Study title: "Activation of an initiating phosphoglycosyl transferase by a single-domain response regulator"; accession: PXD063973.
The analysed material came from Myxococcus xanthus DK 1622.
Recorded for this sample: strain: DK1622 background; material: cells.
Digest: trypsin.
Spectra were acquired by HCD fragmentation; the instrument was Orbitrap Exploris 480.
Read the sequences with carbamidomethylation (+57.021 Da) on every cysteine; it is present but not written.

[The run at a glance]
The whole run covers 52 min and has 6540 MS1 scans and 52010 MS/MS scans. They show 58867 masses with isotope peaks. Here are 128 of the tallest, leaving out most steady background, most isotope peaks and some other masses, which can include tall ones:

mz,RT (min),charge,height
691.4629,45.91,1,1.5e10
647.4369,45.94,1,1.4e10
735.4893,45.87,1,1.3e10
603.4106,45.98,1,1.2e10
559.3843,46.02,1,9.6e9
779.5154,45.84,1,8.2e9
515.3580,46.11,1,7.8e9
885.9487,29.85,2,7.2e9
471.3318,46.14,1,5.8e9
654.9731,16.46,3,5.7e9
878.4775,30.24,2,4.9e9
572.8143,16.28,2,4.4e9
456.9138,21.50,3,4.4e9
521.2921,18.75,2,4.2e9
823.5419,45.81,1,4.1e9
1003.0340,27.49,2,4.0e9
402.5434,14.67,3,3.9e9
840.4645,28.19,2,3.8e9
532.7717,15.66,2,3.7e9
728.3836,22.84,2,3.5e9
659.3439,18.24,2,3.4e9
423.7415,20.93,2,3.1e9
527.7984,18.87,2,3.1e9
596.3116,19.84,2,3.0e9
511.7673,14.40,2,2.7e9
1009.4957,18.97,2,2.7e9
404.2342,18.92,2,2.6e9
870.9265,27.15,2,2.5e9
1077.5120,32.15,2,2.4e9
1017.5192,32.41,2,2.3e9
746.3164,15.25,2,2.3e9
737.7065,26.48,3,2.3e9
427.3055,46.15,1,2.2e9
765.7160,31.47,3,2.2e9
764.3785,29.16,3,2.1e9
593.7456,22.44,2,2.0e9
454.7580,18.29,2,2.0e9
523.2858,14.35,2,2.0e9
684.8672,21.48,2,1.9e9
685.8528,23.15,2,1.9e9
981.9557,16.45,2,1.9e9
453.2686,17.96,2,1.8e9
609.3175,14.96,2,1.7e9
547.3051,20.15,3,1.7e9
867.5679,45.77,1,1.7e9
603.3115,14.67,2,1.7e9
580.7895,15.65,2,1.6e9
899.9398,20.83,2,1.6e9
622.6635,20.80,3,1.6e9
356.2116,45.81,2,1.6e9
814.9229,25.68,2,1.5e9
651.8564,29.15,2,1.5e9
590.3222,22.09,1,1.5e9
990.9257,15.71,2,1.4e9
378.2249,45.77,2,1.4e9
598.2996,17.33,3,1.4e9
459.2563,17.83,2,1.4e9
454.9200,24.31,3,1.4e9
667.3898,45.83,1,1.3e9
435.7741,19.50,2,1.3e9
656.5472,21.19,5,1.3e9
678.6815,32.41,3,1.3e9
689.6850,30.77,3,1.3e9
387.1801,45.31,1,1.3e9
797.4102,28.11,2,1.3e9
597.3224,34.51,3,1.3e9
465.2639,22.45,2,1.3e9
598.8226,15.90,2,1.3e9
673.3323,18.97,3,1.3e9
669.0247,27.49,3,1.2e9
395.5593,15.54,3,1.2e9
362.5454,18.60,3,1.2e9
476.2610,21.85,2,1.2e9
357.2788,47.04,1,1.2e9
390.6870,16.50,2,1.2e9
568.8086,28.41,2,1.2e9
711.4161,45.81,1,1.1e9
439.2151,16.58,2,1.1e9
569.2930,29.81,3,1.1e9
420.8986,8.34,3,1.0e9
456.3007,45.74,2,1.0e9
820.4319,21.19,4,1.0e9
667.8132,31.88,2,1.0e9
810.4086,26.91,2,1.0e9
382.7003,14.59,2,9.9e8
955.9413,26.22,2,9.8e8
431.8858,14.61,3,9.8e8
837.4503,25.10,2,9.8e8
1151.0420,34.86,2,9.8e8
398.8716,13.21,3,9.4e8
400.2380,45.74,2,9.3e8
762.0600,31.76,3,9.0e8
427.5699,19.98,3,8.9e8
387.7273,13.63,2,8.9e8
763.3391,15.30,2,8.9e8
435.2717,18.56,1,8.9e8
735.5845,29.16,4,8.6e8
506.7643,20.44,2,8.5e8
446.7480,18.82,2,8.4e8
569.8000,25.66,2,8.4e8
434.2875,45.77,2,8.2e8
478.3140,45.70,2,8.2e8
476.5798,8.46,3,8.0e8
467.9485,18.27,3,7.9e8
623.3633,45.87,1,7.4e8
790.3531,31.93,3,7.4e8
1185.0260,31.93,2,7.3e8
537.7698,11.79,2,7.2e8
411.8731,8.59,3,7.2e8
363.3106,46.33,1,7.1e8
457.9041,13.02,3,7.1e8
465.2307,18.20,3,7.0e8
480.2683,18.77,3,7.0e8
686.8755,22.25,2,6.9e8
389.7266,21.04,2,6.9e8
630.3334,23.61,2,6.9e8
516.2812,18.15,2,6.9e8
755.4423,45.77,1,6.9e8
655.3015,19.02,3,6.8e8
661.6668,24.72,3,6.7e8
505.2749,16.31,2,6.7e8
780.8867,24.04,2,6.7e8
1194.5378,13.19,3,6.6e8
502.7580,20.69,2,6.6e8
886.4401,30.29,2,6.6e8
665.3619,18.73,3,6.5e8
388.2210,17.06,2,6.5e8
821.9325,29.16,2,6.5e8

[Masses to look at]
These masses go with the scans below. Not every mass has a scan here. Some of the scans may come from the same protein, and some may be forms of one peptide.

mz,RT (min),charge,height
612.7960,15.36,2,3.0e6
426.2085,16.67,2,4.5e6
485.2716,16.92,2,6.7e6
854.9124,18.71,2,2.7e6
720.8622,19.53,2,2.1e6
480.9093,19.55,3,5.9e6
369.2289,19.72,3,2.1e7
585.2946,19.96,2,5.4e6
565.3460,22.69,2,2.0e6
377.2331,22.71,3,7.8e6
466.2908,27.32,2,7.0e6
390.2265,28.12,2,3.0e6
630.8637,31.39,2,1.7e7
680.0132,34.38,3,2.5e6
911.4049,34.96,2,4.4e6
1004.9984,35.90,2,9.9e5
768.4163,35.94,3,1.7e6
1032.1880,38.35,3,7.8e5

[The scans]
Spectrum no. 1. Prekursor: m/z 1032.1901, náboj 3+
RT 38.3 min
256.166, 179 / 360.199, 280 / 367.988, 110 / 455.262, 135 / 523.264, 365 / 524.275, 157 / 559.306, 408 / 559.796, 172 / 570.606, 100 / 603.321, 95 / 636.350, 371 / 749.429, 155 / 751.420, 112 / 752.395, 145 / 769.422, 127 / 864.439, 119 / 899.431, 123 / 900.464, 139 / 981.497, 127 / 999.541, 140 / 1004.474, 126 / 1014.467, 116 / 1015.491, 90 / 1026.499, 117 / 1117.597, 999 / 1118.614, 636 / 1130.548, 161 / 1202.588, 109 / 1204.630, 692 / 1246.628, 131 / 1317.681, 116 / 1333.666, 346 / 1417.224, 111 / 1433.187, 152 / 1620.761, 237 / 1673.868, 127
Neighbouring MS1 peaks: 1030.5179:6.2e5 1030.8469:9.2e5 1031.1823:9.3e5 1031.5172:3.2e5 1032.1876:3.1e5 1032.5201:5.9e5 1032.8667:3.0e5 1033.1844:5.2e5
Suggested sequence: ALAAGANTVMVGSLFAGTEESPGDVILYQGR, 0.90
What each peak is:
- y10, 1117.597
- y11, 1204.630
- y10 2+, 559.306
- y5, 636.350
- y4, 523.264
- y12, 1333.666
- y3, 360.199
- y15, 1620.761
- b3, 256.166
- y6, 749.429
- b9-NH3, 752.395
- b11, 999.541
- b10, 900.464
- b6, 455.262
- b9, 769.422
- parent-NH3 3+, 1026.499
- b9-H2O, 751.420

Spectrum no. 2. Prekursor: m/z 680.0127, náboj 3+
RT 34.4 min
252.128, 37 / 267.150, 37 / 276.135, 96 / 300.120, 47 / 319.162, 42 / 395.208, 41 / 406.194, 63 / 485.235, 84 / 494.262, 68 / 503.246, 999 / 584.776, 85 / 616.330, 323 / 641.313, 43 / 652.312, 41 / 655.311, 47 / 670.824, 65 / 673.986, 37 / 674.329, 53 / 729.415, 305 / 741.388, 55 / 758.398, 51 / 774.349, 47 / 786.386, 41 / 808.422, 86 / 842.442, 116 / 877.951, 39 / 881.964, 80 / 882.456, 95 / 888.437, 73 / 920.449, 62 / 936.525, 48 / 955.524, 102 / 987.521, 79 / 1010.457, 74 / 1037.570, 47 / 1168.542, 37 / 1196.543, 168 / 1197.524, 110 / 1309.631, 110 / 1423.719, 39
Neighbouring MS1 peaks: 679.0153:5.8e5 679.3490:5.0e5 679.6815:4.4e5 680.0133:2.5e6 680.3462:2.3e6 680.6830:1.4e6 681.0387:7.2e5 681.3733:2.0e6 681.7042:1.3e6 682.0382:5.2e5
Suggested sequence: AGFFTGAKDDWLLLPSDGK, 0.99
What each peak is:
- y5, 503.246
- y6, 616.330
- y7, 729.415
- b11, 1196.543
- b12, 1309.631
- b3, 276.135
- y15 2+, 808.422
- y5-H2O, 485.235
- y16 2+, 881.964
- b10, 1010.457
- y4, 406.194
- internal-PSD, 300.120
- b12 2+, 655.311
- y3, 319.162
- b7, 652.312
- y5 2+, 252.128
- a11, 1168.542

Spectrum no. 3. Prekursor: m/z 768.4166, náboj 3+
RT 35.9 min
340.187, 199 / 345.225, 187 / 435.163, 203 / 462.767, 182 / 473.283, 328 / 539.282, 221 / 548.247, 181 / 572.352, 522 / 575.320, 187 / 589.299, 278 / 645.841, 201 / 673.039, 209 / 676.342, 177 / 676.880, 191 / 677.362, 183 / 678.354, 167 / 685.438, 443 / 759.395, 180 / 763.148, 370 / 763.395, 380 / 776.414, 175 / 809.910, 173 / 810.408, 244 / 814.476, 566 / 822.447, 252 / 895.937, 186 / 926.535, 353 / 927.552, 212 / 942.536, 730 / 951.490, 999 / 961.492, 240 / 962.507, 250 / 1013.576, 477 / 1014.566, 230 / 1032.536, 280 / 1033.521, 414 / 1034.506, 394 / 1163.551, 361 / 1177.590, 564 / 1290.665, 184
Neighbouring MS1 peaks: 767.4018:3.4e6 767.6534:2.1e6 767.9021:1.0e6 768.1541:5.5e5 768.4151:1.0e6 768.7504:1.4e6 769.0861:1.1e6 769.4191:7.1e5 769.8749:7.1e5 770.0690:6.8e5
Suggested sequence: TSAGAHLALEPELAQEIVQAVR, 0.90
What each peak is:
- b10, 951.490
- y8, 942.536
- y7, 814.476
- b12, 1177.590
- y5, 572.352
- y9, 1013.576
- y6, 685.438
- y4, 473.283
- b12 2+, 589.299
- b9, 822.447
- b16 2+ isotope, 810.408
- internal-PELAQ, 539.282
- b13 2+, 645.841
- internal-LEP, 340.187
- y12 2+, 676.880
- y3, 345.225
- b13, 1290.665
- y8-H2O 2+, 462.767
- b16 2+, 809.910

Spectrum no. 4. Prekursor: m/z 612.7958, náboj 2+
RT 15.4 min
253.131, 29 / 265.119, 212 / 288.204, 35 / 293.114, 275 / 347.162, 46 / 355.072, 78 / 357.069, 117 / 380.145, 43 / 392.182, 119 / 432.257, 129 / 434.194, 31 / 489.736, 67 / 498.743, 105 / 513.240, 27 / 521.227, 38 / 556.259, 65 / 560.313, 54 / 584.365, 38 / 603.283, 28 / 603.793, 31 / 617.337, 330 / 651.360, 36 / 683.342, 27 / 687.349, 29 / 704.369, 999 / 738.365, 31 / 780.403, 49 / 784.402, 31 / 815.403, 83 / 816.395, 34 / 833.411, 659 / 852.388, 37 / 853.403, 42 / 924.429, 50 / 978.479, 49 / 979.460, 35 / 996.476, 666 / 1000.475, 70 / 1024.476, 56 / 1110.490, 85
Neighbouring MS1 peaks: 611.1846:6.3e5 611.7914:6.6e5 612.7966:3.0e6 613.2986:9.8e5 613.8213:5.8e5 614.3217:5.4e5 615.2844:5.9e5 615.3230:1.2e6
Suggested sequence: DIYESGQGSIR, 0.99
What each peak is:
- y7, 704.369
- y9, 996.476
- y8, 833.411
- y6, 617.337
- internal-YE, 293.114
- internal-YE-CO, 265.119
- y4, 432.257
- b3, 392.182
- y9 2+, 498.743
- y8-H2O, 815.403
- y9-H2O 2+, 489.736
- y5, 560.313
- internal-YES, 380.145
- b4, 521.227
- y2, 288.204
- parent-H2O 2+, 603.793
- y7-NH3, 687.349

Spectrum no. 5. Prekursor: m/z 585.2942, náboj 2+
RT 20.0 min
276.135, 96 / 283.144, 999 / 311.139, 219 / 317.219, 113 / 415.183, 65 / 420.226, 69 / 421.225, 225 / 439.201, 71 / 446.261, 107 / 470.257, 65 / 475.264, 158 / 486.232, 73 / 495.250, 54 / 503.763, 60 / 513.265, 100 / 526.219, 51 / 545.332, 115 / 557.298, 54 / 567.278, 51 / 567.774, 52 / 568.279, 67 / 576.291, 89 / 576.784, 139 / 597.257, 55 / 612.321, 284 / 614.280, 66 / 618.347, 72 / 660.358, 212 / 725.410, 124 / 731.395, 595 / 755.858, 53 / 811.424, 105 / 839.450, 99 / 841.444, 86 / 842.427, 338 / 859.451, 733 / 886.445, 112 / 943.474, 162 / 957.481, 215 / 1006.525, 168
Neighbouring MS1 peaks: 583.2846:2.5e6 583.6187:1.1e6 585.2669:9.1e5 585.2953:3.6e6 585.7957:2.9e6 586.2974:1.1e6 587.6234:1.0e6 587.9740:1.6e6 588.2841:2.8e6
Suggested sequence: YFQADVEAVK, 0.99
What each peak is:
- a2, 283.144
- y8, 859.451
- y7, 731.395
- y8-NH3, 842.427
- y8-H2O 2+, 421.225
- b2, 311.139
- y6, 660.358
- y9, 1006.525
- parent-NH3 2+, 576.784
- y5, 545.332
- y3, 317.219
- y4, 446.261
- internal-FQ, 276.135
- parent-H2O 2+, 576.291
- y8-H2O, 841.444
- b3, 439.201
- internal-ADVE, 415.183
- y9 2+, 503.763
- y9-NH3 2+, 495.250

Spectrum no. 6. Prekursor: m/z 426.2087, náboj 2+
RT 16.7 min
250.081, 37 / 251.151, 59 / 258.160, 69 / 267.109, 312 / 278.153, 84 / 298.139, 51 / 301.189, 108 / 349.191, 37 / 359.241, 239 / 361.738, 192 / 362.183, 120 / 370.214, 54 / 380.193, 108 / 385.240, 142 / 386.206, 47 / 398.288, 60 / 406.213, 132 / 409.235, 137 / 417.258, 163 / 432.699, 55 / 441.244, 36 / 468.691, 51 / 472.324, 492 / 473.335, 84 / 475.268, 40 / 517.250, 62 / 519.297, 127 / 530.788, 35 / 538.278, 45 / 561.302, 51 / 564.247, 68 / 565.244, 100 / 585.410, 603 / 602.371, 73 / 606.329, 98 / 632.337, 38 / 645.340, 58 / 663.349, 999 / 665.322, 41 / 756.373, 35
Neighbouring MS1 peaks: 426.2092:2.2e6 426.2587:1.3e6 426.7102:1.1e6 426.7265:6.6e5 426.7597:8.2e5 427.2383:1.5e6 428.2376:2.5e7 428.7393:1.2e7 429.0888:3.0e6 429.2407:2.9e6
Suggested sequence: GMGSLGAMK, 0.99
What each peak is:
- y7, 663.349
- y4, 406.213
- y5, 519.297
- y6, 606.329
- y2, 278.153
- y7-H2O, 645.340
- y3, 349.191

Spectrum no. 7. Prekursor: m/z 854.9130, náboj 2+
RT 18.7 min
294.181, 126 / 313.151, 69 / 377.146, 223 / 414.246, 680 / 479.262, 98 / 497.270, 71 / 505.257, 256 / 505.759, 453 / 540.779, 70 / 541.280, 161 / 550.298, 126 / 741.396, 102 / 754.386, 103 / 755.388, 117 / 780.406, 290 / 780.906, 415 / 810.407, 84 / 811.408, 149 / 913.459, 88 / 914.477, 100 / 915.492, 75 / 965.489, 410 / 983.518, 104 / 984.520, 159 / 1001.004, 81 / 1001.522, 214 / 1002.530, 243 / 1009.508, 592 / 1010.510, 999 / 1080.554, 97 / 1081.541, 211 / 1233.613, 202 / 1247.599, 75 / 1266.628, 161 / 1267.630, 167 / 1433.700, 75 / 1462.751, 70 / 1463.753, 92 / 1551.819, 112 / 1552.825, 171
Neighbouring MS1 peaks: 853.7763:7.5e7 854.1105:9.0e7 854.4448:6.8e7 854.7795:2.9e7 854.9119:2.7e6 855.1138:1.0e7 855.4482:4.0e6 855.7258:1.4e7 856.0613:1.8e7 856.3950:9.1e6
Suggested sequence: FNDVPASTGYGEPVQK, 0.60 or none of these, 0.40
What each peak is:
- b3, 377.146
- y12, 1233.613
Probable second peptide in the scan: ASTAGKPSLTSPPVGGAAPTGPQDPAAR/3 at m/z 853.78, with y4 414.246, y7 754.386, y8 811.408, b11 1001.522, y10 1009.508

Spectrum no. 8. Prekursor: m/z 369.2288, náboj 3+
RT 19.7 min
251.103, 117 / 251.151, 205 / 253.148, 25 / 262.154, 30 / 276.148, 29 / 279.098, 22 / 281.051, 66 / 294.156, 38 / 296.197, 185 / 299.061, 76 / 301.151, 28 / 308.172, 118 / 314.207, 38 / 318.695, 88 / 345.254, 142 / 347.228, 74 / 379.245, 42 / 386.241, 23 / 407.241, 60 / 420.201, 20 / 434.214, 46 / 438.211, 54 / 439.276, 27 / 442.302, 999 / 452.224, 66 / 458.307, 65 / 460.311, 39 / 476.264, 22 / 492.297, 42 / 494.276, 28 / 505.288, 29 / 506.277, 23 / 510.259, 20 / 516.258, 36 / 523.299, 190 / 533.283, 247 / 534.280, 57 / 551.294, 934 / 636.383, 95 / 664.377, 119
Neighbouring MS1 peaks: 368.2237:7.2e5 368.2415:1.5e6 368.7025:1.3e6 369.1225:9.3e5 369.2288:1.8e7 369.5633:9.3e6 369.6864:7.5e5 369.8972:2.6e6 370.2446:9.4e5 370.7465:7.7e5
Suggested sequence: LHGVSGIPVVK, 0.50 or IHGVSGIPVVK, 0.50
What each peak is (top candidate):
- y4, 442.302
- b6, 551.294
- b6-H2O, 533.283
- b2, 251.151
- a6, 523.299
- internal-PVV, 296.197
- b7, 664.377
- b3, 308.172
- a7, 636.383
- b4, 407.241
- a4, 379.245
- internal-HGV, 294.156
- b6 2+, 276.148
- internal-GVSG, 301.151
- b5, 494.276
- b5-H2O, 476.264

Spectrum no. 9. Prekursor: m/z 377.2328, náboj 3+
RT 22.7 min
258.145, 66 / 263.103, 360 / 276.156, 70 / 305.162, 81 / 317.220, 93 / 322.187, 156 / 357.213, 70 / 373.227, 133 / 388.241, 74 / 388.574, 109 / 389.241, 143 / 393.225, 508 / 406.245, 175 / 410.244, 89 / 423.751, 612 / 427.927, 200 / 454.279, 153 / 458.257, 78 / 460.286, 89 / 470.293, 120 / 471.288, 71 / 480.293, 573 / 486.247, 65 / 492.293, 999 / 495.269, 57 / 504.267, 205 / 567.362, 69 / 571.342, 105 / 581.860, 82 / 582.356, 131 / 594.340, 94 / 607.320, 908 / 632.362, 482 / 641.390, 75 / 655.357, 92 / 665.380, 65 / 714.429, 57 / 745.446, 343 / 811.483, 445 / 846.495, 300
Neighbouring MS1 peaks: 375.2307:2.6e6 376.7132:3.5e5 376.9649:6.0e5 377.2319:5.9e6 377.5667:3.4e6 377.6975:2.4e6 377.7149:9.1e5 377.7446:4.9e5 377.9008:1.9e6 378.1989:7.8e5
Suggested sequence: GLITIKDIEK, 0.99
What each peak is:
- b9 2+, 492.293
- y7 2+, 423.751
- y8 2+, 480.293
- y5, 632.362
- y6, 745.446
- y7, 846.495
- y4, 504.267
- y3, 389.241
- y6 2+, 373.227
- y8-H2O 2+, 471.288
- y2, 276.156
- internal-IKD, 357.213
- y2-H2O, 258.145

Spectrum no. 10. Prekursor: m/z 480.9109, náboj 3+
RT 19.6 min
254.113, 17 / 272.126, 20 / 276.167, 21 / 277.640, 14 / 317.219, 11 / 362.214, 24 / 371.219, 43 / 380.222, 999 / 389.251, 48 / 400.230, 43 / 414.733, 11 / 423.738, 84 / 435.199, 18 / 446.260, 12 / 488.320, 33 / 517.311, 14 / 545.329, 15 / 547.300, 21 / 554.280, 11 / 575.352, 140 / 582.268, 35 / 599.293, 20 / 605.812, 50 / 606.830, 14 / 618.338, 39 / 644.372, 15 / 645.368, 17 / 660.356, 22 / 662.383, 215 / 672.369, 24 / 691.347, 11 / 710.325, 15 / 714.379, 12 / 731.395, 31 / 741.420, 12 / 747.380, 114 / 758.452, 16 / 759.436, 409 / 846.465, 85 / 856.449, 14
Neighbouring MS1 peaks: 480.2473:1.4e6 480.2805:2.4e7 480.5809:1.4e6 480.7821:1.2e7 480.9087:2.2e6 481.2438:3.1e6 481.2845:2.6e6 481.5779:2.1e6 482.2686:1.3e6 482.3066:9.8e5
Compared with scan 5, the neutral mass is about 271.14 Da heavier. Shared peaks include scan 5's y3, y4, y5, y6 and y7. Moved by the same mass: scan 5's b2 to 582.268 (b4 here), b3 to 710.325 (b5 here).
Suggested sequence: DRYFQADVEAVK, 0.90
What each peak is:
- b4, 582.268
- y7, 731.395
- y6, 660.356
- b3, 435.199
- b5, 710.325
- y5, 545.329
- y4, 446.260
- y3, 317.219

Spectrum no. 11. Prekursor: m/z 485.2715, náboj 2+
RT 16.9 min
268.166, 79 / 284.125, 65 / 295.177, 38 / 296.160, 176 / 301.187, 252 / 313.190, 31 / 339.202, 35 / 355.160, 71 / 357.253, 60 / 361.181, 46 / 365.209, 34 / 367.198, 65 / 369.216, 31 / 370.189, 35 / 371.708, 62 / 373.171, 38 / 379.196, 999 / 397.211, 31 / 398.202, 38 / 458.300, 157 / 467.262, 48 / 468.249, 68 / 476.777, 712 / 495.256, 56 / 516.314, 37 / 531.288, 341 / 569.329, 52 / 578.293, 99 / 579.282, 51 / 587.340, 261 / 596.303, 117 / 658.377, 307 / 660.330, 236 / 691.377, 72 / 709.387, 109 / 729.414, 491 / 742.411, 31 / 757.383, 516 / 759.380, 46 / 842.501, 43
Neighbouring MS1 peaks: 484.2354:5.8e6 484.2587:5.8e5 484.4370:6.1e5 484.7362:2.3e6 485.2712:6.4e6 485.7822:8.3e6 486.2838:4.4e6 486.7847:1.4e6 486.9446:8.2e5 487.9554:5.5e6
Suggested sequence: LVPEGIEGR, 0.75 or none of these, 0.25
What each peak is:
- y7 2+, 379.196
- y7, 757.383
- y5, 531.288
- y6, 660.330
- internal-PEG, 284.125
- y3, 361.181
- y7-H2O 2+, 370.189
- internal-PEGI, 397.211

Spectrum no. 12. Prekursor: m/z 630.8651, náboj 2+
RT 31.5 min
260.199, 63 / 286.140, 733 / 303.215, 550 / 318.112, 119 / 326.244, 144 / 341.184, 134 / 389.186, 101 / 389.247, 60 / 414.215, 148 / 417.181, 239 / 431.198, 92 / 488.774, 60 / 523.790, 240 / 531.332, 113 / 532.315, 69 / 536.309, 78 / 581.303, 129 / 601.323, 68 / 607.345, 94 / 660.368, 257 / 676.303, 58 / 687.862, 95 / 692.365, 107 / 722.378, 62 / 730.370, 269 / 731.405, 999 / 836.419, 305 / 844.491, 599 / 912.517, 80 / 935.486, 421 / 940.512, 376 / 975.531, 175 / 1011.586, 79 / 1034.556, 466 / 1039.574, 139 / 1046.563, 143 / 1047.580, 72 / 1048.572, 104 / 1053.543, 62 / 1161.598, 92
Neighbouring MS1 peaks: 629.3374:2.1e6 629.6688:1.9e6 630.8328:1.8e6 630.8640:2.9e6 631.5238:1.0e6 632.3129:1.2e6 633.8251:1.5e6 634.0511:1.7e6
Suggested sequence: LLVVNDAFELK, 0.99
What each peak is:
- y9, 1034.556
- y8, 935.486
- y7, 836.419
- b3, 326.244
- y5, 607.345
- y4, 536.309
- y2, 260.199
- y6, 722.378

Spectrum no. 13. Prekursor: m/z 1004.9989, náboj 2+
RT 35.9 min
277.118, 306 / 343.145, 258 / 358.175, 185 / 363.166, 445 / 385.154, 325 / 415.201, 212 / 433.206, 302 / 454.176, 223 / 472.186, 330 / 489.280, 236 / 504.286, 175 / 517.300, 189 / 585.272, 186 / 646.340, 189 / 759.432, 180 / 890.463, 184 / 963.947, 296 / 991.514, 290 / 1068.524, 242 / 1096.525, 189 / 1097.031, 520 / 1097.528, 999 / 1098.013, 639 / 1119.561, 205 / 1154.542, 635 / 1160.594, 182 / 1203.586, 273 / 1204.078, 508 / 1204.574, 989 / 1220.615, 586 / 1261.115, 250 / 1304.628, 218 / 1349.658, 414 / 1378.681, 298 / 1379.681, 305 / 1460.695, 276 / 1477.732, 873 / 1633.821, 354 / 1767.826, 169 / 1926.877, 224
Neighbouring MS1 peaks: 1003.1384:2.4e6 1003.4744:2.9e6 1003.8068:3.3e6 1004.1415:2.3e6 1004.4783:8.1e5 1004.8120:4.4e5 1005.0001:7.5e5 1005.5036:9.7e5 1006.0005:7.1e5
Suggested sequence: EFVGVQETQTMLEQLEK, 0.99
What each peak is:
- y12, 1477.732
- y10, 1220.615
- y11, 1349.658
- y14, 1633.821
- b2, 277.118
- b4, 433.206
- y8, 991.514
- y12-NH3, 1460.695
- y10-NH3, 1203.586
- b4-H2O, 415.201
- y9, 1119.561
- y4, 517.300
- y5, 646.340
- b3-H2O, 358.175
- y7, 890.463
- y6, 759.432

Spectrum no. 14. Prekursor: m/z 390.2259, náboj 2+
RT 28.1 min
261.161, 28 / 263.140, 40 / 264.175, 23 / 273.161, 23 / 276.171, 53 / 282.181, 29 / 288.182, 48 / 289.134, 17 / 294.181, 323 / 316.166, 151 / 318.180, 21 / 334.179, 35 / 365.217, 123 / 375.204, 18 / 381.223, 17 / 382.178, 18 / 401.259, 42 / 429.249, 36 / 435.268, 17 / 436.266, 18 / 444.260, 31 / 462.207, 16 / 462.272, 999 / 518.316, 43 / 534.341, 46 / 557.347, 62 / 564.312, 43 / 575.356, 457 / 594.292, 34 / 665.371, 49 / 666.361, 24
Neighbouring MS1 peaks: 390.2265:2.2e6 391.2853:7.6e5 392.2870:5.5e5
Suggested sequence: GFLPAFK, 0.98
What each peak is:
- y4, 462.272
- y5, 575.356
- y2, 294.181
- internal-PAF, 316.166
- y3, 365.217
- y2-H2O, 276.171
- y5 2+, 288.182
- internal-FLPA, 429.249
- y4-H2O, 444.260
- internal-LPA, 282.181
- internal-FL, 261.161
- b3, 318.180
- parent-H2O 2+, 381.223

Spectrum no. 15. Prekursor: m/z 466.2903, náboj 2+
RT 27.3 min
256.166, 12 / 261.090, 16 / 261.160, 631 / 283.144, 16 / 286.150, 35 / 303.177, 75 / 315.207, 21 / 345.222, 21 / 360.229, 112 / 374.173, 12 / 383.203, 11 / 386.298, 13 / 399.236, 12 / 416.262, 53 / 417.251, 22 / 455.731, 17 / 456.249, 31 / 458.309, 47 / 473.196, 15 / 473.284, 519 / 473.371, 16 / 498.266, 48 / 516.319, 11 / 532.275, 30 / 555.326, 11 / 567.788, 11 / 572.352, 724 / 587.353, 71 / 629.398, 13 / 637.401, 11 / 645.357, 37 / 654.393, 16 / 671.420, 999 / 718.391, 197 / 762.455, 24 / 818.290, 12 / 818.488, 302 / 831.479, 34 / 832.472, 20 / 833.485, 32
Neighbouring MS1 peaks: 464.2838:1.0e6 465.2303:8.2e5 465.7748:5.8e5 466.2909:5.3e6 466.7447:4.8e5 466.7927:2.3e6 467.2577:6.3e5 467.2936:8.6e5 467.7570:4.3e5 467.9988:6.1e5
Suggested sequence: IFVVGLGAR, 0.99
What each peak is:
- y7, 671.420
- y6, 572.352
- b2, 261.160
- y5, 473.284
- y8, 818.488
- b3, 360.229
- y3, 303.177
- y4, 416.262
- y3-NH3, 286.150
- y7-NH3, 654.393
- b6, 629.398
- internal-VVG, 256.166
- y4-NH3, 399.236
- b5, 516.319
- y6-NH3, 555.326

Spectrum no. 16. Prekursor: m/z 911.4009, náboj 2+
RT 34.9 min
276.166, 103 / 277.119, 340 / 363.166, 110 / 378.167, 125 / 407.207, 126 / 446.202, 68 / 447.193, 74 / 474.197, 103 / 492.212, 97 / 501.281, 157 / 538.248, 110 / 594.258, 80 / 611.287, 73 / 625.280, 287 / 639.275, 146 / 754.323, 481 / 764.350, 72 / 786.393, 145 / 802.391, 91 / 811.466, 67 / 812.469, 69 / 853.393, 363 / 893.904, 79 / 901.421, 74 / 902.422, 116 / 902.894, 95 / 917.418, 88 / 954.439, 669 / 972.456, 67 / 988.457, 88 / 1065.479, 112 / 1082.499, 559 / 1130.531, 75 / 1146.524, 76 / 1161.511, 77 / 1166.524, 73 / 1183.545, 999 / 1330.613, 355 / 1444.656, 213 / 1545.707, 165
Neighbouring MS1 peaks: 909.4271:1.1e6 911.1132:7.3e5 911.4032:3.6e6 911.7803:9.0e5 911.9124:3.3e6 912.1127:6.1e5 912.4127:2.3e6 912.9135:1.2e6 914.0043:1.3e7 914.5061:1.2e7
Suggested sequence: FETNFTQTVESMMTR, 0.90
What each peak is:
- y10, 1183.545
- y8, 954.439
- y9, 1082.499
- y6, 754.323
- y7, 853.393
- y11, 1330.613
- b2, 277.119
- y5, 625.280
- y12, 1444.656
- y13, 1545.707
- b5, 639.275
- y3, 407.207
- b3, 378.167
- y9-NH3, 1065.479
- internal-TNF, 363.166
- y4, 538.248
- b4-H2O, 474.197
- y2, 276.166
- b4, 492.212
- parent-NH3 2+, 902.894
- internal-VESM, 447.193
- a5, 611.287
- y10-NH3, 1166.524
- y13-H2O 2+, 764.350

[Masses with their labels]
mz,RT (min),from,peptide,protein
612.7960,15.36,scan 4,DIYESGQGSIR,DNA topoisomerase (ATP-hydrolyzing) (Q1D9G9)
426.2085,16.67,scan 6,GMGSLGAMK,guaB
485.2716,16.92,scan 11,LVPEGIEGR (uncertain),"guaB, if the peptide is right"
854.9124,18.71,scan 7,FNDVPASTGYGEPVQK (uncertain),"DNA topoisomerase (ATP-hydrolyzing) (Q1D9G9), if the peptide is right"
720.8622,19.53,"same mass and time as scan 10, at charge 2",DRYFQADVEAVK,guaB
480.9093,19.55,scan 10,DRYFQADVEAVK,guaB
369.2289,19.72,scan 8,LHGVSGIPVVK (I or L uncertain),guaB
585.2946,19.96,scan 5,YFQADVEAVK,guaB
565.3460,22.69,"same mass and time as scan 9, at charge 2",GLITIKDIEK,guaB
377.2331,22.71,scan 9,GLITIKDIEK,guaB
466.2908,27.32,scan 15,IFVVGLGAR,Cytosol aminopeptidase N-terminal domain protein (Q1D351)
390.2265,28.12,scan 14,GFLPAFK,Cytosol aminopeptidase N-terminal domain protein (Q1D351)
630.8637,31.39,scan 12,LLVVNDAFELK,guaB
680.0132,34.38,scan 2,AGFFTGAKDDWLLLPSDGK,Cytosol aminopeptidase N-terminal domain protein (Q1D351)
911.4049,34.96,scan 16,FETNFTQTVESMMTR,guaB
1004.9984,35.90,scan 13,EFVGVQETQTMLEQLEK,Type III secretion protein LcrD/AscV (Q1D9J0)
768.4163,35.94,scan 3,TSAGAHLALEPELAQEIVQAVR,Type III secretion protein LcrD/AscV (Q1D9J0)
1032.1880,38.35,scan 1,ALAAGANTVMVGSLFAGTEESPGDVILYQGR,guaB

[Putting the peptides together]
- Scans 1, 5, 6, 8, 9, 10, 12 and 16: 8 peptides of Inosine-5'-monophosphate dehydrogenase (guaB, Q1D5W4). These scans cover residues 116-126, 141-155, 181-201, 348-378, 385-393 and 398-409 of its 485 residues. Scan 11 may belong here too.
- Scans 2, 14 and 15: 3 peptides of Cytosol aminopeptidase N-terminal domain protein (MXAN_4760, Q1D351). These scans cover residues 55-73, 79-87 and 136-142 of its 163 residues.
- Scans 3 and 13: 2 peptides of Type III secretion protein LcrD/AscV (MXAN_2463, Q1D9J0). These scans cover residues 511-527 and 626-647 of its 707 residues.